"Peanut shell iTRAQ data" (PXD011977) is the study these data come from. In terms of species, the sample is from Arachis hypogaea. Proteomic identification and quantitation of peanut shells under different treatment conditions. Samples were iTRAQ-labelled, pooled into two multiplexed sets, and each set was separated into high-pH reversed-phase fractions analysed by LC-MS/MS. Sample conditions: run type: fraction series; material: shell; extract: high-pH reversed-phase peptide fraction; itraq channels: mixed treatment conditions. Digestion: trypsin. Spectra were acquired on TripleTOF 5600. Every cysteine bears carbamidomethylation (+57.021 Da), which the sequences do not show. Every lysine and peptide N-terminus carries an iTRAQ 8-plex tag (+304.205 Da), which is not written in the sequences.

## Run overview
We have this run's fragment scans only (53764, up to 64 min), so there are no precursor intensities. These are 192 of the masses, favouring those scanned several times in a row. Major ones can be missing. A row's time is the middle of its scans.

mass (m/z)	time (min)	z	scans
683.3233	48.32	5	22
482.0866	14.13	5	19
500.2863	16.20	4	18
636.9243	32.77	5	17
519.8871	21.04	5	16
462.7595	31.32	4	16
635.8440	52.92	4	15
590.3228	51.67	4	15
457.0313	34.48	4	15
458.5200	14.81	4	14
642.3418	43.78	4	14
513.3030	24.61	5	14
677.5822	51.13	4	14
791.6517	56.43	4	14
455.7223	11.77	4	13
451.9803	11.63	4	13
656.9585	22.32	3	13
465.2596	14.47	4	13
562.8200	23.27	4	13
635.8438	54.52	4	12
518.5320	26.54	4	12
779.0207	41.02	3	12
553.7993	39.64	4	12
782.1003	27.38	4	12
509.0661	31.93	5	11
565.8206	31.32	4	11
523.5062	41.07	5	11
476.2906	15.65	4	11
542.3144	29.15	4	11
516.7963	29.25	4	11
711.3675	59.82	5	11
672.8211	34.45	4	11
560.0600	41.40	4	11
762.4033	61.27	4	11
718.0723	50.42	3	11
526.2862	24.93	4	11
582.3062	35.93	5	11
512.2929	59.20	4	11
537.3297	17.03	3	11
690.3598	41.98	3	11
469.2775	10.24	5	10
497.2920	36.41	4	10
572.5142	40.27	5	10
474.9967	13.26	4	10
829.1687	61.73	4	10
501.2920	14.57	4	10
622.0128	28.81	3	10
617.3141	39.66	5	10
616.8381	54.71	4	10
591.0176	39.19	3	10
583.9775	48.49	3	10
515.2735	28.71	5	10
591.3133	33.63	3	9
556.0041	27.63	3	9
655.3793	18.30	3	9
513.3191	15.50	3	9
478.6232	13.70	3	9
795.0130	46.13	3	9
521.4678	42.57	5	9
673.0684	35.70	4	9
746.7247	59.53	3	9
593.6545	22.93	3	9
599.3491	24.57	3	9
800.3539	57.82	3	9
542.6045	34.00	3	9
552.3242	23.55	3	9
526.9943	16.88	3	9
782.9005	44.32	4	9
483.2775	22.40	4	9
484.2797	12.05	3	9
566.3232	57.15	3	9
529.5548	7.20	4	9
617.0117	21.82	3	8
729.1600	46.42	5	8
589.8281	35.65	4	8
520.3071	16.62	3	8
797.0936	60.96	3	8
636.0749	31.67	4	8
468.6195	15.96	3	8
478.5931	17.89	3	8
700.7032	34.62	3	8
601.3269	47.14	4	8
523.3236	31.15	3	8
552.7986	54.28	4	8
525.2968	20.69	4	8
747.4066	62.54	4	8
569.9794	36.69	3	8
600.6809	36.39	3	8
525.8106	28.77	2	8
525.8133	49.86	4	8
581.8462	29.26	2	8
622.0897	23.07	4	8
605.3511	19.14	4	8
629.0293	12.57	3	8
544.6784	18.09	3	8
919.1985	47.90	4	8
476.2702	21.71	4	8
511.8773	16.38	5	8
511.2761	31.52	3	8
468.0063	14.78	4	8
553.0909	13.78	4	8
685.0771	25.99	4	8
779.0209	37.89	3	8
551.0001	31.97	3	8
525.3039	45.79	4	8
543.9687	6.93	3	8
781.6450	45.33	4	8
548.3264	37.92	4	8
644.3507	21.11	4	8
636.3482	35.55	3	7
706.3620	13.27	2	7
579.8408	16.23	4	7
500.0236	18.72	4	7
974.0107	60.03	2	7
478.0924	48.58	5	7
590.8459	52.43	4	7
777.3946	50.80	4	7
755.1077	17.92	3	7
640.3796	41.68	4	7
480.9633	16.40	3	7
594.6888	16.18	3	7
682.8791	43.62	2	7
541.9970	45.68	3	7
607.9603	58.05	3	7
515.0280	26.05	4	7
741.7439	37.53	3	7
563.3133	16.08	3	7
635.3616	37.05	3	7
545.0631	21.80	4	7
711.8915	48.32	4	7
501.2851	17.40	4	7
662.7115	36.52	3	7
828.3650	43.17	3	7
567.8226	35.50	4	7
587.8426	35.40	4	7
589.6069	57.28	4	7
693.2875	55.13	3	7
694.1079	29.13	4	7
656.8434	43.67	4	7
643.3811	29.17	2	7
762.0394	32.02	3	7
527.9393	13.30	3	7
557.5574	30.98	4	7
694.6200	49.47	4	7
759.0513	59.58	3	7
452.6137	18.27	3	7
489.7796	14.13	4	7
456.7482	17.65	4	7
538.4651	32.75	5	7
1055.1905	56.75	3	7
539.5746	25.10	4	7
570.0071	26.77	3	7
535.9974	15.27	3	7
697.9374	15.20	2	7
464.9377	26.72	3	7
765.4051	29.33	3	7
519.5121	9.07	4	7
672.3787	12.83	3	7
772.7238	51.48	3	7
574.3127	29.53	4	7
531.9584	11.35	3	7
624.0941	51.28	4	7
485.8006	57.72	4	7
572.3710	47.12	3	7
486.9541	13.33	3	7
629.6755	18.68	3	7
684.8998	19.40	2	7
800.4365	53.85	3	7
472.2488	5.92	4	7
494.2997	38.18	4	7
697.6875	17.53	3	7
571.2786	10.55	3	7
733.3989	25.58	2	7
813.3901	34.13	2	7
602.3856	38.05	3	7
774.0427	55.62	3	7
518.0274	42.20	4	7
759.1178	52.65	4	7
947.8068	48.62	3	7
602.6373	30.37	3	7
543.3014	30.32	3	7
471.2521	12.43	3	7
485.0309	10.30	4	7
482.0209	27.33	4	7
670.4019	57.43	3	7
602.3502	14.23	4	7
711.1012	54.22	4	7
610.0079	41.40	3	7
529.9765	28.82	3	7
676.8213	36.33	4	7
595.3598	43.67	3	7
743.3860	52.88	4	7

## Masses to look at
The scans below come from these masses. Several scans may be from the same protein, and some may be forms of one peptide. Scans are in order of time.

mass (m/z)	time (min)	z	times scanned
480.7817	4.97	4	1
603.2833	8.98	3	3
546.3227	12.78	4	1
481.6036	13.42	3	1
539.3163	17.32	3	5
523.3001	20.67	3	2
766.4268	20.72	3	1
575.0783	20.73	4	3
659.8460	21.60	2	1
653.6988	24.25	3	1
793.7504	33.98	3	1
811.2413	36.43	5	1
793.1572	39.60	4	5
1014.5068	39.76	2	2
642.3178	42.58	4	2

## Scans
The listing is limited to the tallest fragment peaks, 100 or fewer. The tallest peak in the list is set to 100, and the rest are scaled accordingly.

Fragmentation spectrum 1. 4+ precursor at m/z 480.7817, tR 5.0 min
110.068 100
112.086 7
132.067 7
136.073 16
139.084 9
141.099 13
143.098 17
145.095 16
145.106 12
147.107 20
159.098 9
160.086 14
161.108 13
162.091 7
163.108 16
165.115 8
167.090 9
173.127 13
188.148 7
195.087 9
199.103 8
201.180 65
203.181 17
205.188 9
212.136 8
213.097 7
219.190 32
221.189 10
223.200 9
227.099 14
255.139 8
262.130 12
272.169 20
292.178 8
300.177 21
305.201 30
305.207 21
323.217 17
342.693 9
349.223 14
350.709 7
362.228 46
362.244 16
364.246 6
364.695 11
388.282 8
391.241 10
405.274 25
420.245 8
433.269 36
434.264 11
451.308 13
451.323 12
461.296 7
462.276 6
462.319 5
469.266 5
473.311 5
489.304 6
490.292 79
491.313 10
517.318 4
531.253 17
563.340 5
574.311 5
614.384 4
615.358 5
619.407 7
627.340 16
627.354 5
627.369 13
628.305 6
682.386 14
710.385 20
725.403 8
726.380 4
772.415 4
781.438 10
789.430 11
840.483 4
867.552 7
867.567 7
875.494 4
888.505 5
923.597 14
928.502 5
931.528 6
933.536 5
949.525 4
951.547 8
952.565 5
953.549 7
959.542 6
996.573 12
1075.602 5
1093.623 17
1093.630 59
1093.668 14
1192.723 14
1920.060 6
Potential peptides:
1. GAGHTVPEYKPR, 99%
Interpreted peaks: 272.169 = y2; 867.552 = y4; 434.264 = y4++; 996.573 = y5; 1093.630 = y6; 362.228 = b1; 433.269 = b2; 490.292 = b3; 627.354 = b4; 364.695 = b5++; 255.139 = y2-NH3; 1075.602 = y6-H2O; 710.385 = b5-H2O; 405.274 = a2; 110.068 = imm(H); 112.086 = imm(R-NH3); 136.073 = imm(Y)

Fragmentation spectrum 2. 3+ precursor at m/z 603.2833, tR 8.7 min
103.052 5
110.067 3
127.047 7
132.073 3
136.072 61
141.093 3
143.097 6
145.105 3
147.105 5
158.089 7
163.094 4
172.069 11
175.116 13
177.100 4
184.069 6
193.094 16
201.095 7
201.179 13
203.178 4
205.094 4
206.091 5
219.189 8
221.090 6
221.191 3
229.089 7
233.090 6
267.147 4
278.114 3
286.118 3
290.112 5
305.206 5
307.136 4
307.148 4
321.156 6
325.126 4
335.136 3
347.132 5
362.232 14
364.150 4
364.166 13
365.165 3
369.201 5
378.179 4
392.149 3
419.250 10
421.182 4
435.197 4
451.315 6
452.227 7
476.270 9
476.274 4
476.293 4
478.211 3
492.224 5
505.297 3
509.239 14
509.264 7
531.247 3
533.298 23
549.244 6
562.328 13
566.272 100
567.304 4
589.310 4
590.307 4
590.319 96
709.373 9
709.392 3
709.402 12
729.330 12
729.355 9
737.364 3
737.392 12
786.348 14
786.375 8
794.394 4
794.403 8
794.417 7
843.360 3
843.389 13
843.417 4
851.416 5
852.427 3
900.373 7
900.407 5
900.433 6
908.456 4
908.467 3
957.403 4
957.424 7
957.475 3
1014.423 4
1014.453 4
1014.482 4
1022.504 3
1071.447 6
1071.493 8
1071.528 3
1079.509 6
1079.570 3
Potential peptides:
1. GGGGGFGGGGGGYGGGGYR, 99%
Interpreted peaks: 175.116 = y1; 452.227 = y4; 509.239 = y5; 566.272 = y6; 729.330 = y7; 365.165 = y7++; 786.348 = y8; 843.360 = y9; 900.407 = y10; 957.424 = y11; 1014.453 = y12; 1071.447 = y13; 362.232 = b1; 419.250 = b2; 476.274 = b3; 533.298 = b4; 590.319 = b5; 737.392 = b6; 794.403 = b7; 851.416 = b8; 908.456 = b9; 1022.504 = b11; 1079.509 = b12; 158.089 = y1-NH3; 321.156 = y2-NH3; 378.179 = y3-NH3; 435.197 = y4-NH3; 492.224 = y5-NH3; 549.244 = y6-NH3; 505.297 = a4; 709.392 = a6; 172.069 = GGG internal; 177.100 = GF-CO internal; 205.094 = GF internal; 221.090 = GY internal; 278.114 = GGY internal; 852.427 = b8 iso1

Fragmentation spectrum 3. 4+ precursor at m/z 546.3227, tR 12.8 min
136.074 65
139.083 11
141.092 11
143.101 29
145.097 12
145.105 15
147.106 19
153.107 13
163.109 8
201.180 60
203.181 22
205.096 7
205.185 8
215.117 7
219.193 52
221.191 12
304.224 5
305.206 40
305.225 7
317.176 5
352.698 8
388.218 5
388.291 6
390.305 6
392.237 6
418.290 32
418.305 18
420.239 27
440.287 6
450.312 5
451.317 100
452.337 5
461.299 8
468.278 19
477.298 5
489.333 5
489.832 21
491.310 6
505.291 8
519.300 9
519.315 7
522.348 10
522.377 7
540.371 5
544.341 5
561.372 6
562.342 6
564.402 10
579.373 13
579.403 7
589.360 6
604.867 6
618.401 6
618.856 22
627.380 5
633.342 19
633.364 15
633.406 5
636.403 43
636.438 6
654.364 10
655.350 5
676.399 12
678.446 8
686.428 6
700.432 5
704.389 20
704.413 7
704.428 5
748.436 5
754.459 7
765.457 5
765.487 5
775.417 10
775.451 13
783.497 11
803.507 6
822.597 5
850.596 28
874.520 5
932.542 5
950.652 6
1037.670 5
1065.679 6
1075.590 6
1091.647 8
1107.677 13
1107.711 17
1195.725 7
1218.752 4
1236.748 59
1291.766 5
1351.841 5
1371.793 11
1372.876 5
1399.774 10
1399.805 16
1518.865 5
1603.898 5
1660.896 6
Potential peptides:
1. LKQEEYFGGAK, 99%
Interpreted peaks: 451.317 = y1; 522.348 = y2; 579.373 = y3; 636.403 = y4; 392.237 = y5++; 1075.590 = y7; 418.290 = b1; 850.596 = b2; 489.832 = b3++; 1107.711 = b4; 1236.748 = b5; 1399.805 = b6; 1603.898 = b8; 1660.896 = b9; 562.342 = y3-NH3; 1218.752 = b5-H2O; 390.305 = a1; 822.597 = a2; 950.652 = a3; 136.074 = imm(Y)

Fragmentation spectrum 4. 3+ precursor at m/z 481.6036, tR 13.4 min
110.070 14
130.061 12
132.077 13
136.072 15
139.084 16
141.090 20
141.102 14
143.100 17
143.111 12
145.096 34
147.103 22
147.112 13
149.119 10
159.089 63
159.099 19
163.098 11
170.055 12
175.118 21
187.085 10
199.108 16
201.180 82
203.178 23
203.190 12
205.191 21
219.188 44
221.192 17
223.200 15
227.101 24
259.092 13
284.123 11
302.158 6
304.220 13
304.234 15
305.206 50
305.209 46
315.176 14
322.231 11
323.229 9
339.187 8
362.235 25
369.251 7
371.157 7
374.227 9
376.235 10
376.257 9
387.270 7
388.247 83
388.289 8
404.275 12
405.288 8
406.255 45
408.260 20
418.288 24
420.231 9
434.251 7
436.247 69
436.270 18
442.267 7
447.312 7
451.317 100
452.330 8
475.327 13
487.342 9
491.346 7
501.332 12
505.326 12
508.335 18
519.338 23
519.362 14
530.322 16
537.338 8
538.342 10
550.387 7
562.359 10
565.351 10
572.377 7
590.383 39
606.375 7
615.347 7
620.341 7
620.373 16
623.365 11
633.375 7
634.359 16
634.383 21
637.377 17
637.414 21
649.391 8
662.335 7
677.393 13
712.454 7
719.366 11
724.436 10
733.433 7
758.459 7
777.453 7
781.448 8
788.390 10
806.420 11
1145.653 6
Potential peptides:
1. MPEGSWK, 65%
2. TVDWEGK, 5%
3. anything else, 30%
Interpreted peaks (first sequence): 451.317 = y1; 724.436 = y3; 781.448 = y4; 436.247 = b1; 662.335 = b3; 719.366 = b4; 620.373 = y2-NH3; 788.390 = b5-H2O; 408.260 = a1; 634.359 = a3; 305.209 = whole tag

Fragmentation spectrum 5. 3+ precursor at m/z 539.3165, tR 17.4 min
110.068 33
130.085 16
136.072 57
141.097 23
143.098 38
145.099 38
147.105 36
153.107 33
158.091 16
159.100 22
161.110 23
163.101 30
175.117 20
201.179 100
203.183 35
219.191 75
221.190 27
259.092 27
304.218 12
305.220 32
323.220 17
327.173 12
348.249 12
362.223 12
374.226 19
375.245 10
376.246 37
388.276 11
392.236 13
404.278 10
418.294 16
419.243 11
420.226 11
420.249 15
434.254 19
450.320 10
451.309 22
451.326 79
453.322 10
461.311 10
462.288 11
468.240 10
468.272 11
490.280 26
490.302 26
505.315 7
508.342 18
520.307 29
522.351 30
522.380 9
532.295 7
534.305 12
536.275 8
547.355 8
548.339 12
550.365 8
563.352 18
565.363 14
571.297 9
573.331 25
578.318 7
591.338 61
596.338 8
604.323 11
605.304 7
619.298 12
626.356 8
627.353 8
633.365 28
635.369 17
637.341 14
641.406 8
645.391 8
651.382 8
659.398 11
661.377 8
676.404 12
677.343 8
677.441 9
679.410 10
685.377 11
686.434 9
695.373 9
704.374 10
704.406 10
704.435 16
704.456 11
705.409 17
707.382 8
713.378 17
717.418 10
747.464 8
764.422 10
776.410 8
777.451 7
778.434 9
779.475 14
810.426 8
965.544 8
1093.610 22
Potential peptides:
1. ANTLFNEAK, 85%
2. anything else, 15%
Interpreted peaks: 451.326 = y1; 522.351 = y2; 376.246 = b1; 490.302 = b2; 591.338 = b3; 704.435 = b4; 965.544 = b6; 374.226 = y4-H2O++; 573.331 = b3-H2O; 348.249 = a1; 563.352 = a3

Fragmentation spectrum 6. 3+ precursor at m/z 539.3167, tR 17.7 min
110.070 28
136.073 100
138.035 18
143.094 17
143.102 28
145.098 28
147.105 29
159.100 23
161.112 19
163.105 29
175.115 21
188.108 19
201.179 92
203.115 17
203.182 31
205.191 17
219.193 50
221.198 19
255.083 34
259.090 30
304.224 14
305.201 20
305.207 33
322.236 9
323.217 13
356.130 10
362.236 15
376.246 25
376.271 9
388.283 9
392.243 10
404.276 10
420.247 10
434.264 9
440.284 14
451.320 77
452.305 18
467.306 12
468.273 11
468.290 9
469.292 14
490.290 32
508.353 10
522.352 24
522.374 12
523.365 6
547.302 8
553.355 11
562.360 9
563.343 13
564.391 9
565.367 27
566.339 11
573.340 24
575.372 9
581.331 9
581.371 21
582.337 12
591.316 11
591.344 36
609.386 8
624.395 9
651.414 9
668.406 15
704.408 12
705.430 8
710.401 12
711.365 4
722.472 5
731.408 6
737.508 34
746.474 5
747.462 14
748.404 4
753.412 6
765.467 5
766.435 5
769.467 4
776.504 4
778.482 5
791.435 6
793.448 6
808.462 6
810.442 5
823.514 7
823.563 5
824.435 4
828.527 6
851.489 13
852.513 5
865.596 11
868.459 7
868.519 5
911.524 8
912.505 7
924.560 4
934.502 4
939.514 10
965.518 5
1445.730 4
Same precursor as scan 5 and at about the same time. The peaks in common include scan 5's b1, b2, b3, y1 and y2.
Potential peptides:
1. ANTLFNEAK, 95%
Interpreted peaks: 451.320 = y1; 522.352 = y2; 912.505 = y5; 376.246 = b1; 490.290 = b2; 591.344 = b3; 851.489 = b5; 965.518 = b6; 748.404 = y4-NH3; 573.340 = b3-H2O; 563.343 = a3; 808.462 = precursor++

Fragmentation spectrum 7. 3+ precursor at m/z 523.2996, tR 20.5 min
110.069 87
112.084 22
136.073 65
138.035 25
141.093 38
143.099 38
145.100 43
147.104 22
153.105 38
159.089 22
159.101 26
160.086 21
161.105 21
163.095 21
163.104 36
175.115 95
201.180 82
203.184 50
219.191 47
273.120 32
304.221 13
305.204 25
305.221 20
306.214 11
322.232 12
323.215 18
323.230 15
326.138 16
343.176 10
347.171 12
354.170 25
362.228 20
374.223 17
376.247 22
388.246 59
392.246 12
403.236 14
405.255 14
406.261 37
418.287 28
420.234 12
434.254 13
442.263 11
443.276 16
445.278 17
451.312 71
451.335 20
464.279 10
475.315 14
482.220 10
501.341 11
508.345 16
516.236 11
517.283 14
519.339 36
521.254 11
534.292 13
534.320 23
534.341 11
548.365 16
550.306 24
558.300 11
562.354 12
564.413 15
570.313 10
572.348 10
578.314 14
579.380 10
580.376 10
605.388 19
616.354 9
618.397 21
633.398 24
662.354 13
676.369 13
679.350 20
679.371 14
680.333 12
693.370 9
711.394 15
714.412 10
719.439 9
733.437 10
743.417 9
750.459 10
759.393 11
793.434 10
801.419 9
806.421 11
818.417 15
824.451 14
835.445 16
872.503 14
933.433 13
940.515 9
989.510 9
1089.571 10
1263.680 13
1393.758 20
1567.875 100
Potential peptides:
1. TLVDREFLDR, 90%
Interpreted peaks: 403.236 = y3; 550.306 = y4; 679.350 = y5; 835.445 = y6; 406.261 = b1; 519.339 = b2; 733.437 = b4; 445.278 = b5++; 1393.758 = b9; 273.120 = y2-NH3; 818.417 = y6-NH3; 933.433 = y7-NH3; 501.341 = b2-H2O; 872.503 = b5-NH3; 517.283 = precursor-H2O+++; 1567.875 = precursor

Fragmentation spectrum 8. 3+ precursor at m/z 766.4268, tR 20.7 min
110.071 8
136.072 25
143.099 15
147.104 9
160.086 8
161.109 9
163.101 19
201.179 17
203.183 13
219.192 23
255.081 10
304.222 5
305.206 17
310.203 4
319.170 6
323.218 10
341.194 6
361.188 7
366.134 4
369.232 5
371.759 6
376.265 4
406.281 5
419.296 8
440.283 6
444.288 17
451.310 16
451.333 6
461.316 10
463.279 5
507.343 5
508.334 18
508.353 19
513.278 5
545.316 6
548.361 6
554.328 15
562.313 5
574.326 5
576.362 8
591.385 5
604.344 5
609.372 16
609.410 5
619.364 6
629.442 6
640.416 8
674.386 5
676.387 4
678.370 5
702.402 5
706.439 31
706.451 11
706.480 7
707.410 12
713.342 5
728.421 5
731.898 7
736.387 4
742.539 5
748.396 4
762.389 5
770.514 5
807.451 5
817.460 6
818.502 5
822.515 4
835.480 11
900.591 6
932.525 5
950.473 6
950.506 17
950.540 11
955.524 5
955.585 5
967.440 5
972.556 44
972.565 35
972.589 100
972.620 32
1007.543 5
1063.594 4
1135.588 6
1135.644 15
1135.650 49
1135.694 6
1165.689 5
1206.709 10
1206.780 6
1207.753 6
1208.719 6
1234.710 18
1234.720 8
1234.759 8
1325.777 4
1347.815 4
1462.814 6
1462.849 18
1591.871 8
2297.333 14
Potential peptides:
1. RPVISDYVIDEPTGK, 99%
Interpreted peaks: 451.310 = y1; 508.334 = y2; 706.439 = y4; 835.480 = y5; 950.506 = y6; 1063.594 = y7; 461.316 = b1; 770.514 = b4; 972.589 = b6; 1135.644 = b7; 1234.710 = b8; 1347.815 = b9; 1462.814 = b10; 1591.871 = b11; 591.385 = y3-H2O; 817.460 = y5-H2O; 640.416 = b3-NH3; 629.442 = a3; 1206.709 = a8

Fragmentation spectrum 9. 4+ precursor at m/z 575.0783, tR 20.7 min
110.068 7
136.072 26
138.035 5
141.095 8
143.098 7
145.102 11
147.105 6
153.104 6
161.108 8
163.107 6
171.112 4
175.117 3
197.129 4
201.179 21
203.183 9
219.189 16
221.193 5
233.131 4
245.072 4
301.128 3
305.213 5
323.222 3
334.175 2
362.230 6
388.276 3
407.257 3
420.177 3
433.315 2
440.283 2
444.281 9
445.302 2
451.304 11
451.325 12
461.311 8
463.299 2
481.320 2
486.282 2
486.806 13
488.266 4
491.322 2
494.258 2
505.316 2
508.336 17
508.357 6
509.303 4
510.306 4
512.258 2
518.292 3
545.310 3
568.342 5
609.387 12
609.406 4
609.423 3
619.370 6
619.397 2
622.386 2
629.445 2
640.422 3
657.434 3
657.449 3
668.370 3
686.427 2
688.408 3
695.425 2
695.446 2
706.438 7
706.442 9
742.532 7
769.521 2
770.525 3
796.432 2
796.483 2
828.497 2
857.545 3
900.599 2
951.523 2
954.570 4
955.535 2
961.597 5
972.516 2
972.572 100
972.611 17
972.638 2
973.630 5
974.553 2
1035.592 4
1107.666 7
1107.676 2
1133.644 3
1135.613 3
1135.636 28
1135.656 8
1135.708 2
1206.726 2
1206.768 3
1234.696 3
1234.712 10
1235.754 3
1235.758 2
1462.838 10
Same neutral mass as scan 8, at another charge and at about the same time. The peaks in common include scan 8's b1, b4, b6, b7, b8, b10, y2 and y4.
Potential peptides:
1. RPVISDYVIDEPTGK, 99%
Interpreted peaks: 451.325 = y1; 508.336 = y2; 609.387 = y3; 706.442 = y4; 461.311 = b1; 657.434 = b3; 770.525 = b4; 857.545 = b5; 972.572 = b6; 1135.636 = b7; 1234.712 = b8; 1462.838 = b10; 796.432 = b11++; 491.322 = y2-NH3; 954.570 = b6-H2O; 955.535 = b6-NH3; 433.315 = a1; 629.445 = a3; 305.213 = whole tag

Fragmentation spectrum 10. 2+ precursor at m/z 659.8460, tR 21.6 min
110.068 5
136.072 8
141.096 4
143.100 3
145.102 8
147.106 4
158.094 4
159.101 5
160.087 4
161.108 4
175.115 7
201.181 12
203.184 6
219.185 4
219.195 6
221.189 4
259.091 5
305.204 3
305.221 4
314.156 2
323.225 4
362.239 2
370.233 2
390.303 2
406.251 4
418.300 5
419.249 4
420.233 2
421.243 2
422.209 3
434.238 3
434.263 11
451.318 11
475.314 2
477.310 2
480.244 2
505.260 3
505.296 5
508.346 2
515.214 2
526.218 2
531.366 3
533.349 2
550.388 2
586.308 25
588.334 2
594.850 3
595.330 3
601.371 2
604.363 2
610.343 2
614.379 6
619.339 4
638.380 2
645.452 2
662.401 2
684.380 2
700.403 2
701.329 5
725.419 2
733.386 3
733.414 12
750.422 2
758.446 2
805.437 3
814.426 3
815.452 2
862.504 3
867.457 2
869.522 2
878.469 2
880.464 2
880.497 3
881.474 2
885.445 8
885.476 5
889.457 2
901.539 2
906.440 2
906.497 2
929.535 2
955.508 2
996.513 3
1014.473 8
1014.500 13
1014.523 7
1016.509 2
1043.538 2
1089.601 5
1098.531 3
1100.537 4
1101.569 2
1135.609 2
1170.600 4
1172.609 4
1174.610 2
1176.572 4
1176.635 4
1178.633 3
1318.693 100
Potential peptides:
1. EALDFYTR, 98%
Interpreted peaks: 586.308 = y4; 701.329 = y5; 814.426 = y6; 885.445 = y7; 434.263 = b1; 505.296 = b2; 733.414 = b4; 880.464 = b5; 1043.538 = b6; 158.094 = y1-NH3; 422.209 = y3-NH3; 867.457 = y7-H2O; 477.310 = a2; 1318.693 = precursor; 881.474 = b5 iso1

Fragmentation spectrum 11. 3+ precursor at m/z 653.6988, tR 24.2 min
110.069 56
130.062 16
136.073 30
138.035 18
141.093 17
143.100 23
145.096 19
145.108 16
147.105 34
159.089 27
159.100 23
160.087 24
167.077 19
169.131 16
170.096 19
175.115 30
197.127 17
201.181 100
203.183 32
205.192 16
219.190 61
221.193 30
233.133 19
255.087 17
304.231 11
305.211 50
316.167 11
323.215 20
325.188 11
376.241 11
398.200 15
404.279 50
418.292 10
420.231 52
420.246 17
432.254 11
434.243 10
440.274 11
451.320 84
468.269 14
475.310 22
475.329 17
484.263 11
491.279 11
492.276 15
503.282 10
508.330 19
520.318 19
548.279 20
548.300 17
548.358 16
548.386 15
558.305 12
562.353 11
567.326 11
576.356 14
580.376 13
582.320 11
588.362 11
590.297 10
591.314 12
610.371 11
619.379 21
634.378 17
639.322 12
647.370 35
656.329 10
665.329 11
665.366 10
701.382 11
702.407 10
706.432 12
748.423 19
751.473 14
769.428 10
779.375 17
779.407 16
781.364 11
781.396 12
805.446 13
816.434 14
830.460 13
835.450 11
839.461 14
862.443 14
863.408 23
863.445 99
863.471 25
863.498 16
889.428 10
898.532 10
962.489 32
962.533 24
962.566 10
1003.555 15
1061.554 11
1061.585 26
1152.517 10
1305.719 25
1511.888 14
Potential peptides:
1. DQVTDVVFVGSGK, 99%
Interpreted peaks: 451.320 = y1; 508.330 = y2; 751.473 = y5; 376.241 = y5++; 898.532 = y6; 420.246 = b1; 548.300 = b2; 647.370 = b3; 748.423 = b4; 863.445 = b5; 962.533 = b6; 1061.585 = b7; 634.378 = y4-H2O; 619.379 = a3; 835.450 = a5

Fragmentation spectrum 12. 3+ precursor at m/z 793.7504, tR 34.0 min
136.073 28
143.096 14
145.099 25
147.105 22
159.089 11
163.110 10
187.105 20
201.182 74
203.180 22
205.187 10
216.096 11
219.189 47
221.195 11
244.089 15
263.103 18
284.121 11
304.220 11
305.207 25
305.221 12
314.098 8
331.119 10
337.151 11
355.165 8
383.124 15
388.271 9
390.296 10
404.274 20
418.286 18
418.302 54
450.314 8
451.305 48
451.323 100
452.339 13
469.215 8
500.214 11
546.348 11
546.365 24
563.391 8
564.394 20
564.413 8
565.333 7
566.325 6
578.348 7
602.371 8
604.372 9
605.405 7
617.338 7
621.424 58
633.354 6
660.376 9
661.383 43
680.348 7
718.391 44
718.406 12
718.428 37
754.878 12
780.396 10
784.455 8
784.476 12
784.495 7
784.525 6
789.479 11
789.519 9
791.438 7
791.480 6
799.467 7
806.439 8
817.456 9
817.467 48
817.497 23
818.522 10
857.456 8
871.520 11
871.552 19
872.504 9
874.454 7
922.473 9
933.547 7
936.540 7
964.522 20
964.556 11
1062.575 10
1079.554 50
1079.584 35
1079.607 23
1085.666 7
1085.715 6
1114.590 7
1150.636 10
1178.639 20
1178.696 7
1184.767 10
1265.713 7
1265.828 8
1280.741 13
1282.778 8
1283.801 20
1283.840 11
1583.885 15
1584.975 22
Potential peptides:
1. IQDGVFDVSNESYGIK, 99%
Interpreted peaks: 451.323 = y1; 564.394 = y2; 621.424 = y3; 784.495 = y4; 871.520 = y5; 1114.590 = y7; 418.302 = b1; 546.348 = b2; 661.383 = b3; 718.406 = b4; 817.467 = b5; 964.556 = b6; 1079.554 = b7; 1178.639 = b8; 799.467 = b5-H2O; 390.296 = a1; 789.479 = a5; 936.540 = a6; 1150.636 = a8; 136.073 = imm(Y)

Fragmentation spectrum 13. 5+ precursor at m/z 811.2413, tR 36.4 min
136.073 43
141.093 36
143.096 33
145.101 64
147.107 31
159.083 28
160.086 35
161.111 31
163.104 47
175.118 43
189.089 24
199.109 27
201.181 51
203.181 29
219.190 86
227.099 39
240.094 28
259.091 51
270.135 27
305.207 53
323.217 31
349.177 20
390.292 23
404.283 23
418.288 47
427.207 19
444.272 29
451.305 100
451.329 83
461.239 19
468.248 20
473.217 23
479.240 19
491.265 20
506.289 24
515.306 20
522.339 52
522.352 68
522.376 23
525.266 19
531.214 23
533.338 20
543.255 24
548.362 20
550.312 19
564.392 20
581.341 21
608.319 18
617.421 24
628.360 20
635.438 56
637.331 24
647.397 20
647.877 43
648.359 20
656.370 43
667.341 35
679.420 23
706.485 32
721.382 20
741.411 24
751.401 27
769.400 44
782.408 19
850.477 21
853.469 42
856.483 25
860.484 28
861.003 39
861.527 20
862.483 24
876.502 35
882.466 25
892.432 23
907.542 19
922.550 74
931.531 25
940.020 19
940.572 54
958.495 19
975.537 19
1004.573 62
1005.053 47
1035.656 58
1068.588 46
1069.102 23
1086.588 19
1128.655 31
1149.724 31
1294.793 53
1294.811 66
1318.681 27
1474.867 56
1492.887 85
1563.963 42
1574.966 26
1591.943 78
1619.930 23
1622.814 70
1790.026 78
Potential peptides:
1. IKVDTEPTVESAEQPEPASSTVIISEALAK, 90%
Interpreted peaks: 522.352 = y2; 635.438 = y3; 706.485 = y4; 922.550 = y6; 1035.656 = y7; 1294.793 = b6; 1492.887 = b8; 1591.943 = b9; 861.003 = b10++; 940.020 = b12++; 1004.573 = b13++; 1068.588 = b14++; 1474.867 = b8-H2O; 1790.026 = b11-H2O; 931.531 = b12-NH3++; 1563.963 = a9

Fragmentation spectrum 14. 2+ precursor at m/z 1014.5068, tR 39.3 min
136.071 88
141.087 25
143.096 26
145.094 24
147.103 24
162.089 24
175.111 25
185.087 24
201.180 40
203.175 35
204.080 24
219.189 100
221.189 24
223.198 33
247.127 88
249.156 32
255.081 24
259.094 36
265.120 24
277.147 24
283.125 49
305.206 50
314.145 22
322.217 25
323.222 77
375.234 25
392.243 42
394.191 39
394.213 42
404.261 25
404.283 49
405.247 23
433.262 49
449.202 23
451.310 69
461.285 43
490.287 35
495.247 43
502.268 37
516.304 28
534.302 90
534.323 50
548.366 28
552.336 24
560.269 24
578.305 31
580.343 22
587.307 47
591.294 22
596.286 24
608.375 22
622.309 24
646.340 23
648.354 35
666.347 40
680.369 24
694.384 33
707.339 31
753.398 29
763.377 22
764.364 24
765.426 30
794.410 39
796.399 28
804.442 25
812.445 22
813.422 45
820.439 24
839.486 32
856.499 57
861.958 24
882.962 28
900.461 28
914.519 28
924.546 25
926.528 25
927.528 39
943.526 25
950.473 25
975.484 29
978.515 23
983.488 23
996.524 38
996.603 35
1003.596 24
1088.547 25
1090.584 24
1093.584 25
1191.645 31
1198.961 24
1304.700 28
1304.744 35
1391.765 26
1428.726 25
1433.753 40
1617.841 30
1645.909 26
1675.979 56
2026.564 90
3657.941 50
Potential peptides: not identified

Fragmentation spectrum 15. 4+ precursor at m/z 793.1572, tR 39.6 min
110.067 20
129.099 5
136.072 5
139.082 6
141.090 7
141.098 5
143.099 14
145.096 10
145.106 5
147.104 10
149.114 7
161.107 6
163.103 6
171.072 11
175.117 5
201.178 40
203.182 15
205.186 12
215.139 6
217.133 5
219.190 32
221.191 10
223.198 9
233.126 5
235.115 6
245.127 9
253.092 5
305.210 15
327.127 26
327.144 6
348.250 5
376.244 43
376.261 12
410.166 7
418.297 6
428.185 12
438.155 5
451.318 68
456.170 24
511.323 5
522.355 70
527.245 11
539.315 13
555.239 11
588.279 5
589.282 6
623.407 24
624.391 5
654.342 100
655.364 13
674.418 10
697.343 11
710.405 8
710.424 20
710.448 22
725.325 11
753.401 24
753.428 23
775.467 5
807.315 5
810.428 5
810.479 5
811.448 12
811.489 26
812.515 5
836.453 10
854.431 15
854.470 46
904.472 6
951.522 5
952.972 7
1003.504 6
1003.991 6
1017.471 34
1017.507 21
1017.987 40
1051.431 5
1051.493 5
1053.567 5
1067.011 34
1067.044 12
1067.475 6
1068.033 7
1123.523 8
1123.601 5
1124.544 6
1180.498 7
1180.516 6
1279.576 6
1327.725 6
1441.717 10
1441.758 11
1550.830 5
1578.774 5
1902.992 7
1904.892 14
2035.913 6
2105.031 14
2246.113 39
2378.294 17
Potential peptides:
1. AYDVTPFLDDHPGGDEVLLTSTAK, 99%
Interpreted peaks: 451.318 = y1; 522.355 = y2; 623.407 = y3; 710.424 = y4; 811.489 = y5; 376.244 = b1; 539.315 = b2; 654.342 = b3; 753.401 = b4; 854.470 = b5; 951.522 = b6; 1441.717 = b10; 1578.774 = b11; 1904.892 = b15; 1017.471 = b16++; 1067.011 = b17++; 2246.113 = b18; 624.391 = y9-H2O++; 710.405 = y11-H2O++; 836.453 = b5-H2O; 348.250 = a1; 511.323 = a2; 215.139 = LT internal; 217.133 = PF-CO internal; 245.127 = PF internal; 253.092 = DH internal; 456.170 = PGGDE internal; 555.239 = PGGDEV internal; 725.325 = PFLDDH internal

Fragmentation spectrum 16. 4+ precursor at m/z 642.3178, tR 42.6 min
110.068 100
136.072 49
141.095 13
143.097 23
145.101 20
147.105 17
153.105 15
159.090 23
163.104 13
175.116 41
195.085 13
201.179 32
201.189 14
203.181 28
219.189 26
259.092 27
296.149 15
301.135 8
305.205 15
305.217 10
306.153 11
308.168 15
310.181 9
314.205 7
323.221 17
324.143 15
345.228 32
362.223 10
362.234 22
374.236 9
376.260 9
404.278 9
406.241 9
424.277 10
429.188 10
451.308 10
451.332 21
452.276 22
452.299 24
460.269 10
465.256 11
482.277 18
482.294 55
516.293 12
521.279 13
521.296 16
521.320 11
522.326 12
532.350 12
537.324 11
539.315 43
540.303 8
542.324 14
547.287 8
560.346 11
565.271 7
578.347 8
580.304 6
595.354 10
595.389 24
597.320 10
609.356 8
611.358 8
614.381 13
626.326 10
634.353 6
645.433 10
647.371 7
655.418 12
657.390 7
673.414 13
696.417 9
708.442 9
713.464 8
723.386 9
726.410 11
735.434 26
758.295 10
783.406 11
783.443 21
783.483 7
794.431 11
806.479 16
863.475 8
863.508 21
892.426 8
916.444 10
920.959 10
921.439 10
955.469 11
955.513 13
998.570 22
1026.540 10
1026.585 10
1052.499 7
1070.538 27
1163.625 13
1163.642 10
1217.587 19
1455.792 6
Potential peptides:
1. FSPVAGYHWFDGDGMIHGLR, 99%
Interpreted peaks: 175.116 = y1; 345.228 = y3; 482.277 = y4; 726.410 = y6; 783.443 = y7; 955.469 = y9; 1217.587 = y11; 452.276 = b1; 539.315 = b2; 735.434 = b4; 806.479 = b5; 863.508 = b6; 1026.540 = b7; 1163.625 = b8; 892.426 = b13++; 465.256 = y4-NH3; 578.347 = y5-NH3; 1052.499 = y10-H2O; 521.296 = b2-H2O; 998.570 = a7; 429.188 = AGYH internal; 159.090 = imm(W)

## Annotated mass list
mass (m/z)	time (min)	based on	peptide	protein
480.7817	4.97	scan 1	GAGHTVPEYKPR	Carboxypeptidase (A0A445DCQ1)
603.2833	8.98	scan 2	GGGGGFGGGGGGYGGGGYR	RRM domain-containing protein (A0A445DKG9)
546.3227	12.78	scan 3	LKQEEYFGGAK	carotenoid 9,10-dioxygenase (A0A444XYY6)
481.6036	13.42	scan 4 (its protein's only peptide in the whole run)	MPEGSWK (uncertain)	RanBP2-type domain-containing protein (A0A444ZBG7), if the peptide is right (rests on one peptide)
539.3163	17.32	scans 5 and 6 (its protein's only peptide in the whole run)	ANTLFNEAK	Pentacotripeptide-repeat region of PRORP domain-containing protein (A0A445AZ87) (rests on one peptide)
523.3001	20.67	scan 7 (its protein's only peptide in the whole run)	TLVDREFLDR	Glycosyltransferase 61 catalytic domain-containing protein (A0A445ANY6) (rests on one peptide)
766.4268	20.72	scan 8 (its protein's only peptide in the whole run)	RPVISDYVIDEPTGK	C2H2-type domain-containing protein (A0A444ZS37) (rests on one peptide)
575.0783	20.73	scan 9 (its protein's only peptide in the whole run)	RPVISDYVIDEPTGK	C2H2-type domain-containing protein (A0A444ZS37) (rests on one peptide)
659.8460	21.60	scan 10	EALDFYTR	Carboxypeptidase (A0A445DCQ1)
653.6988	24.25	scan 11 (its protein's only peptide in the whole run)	DQVTDVVFVGSGK	Small-subunit processome Utp12 domain-containing protein (A0A445CR25) (rests on one peptide)
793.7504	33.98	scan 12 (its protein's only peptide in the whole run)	IQDGVFDVSNESYGIK	Ras-related protein RABB1c (A0A445DJI2) (rests on one peptide)
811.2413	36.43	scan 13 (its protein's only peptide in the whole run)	IKVDTEPTVESAEQPEPASSTVIISEALAK	DM2 domain-containing protein (A0A445AXY0) (rests on one peptide)
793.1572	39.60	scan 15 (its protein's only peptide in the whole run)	AYDVTPFLDDHPGGDEVLLTSTAK	Cytochrome b5 heme-binding domain-containing protein (A0A445EHT4) (rests on one peptide)
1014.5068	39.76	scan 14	unknown	-
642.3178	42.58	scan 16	FSPVAGYHWFDGDGMIHGLR	carotenoid 9,10-dioxygenase (A0A444XYY6)

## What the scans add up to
- Scans 1 and 10: 2 peptides of Carboxypeptidase (Ahy_A04g018024, A0A445DCQ1). These scans cover residues 494-513 of its 520 residues.
- Scans 3 and 16: 2 peptides of carotenoid 9,10-dioxygenase (Ahy_B08g089822, A0A444XYY6). These scans cover residues 87-106 and 124-134 of its 433 residues.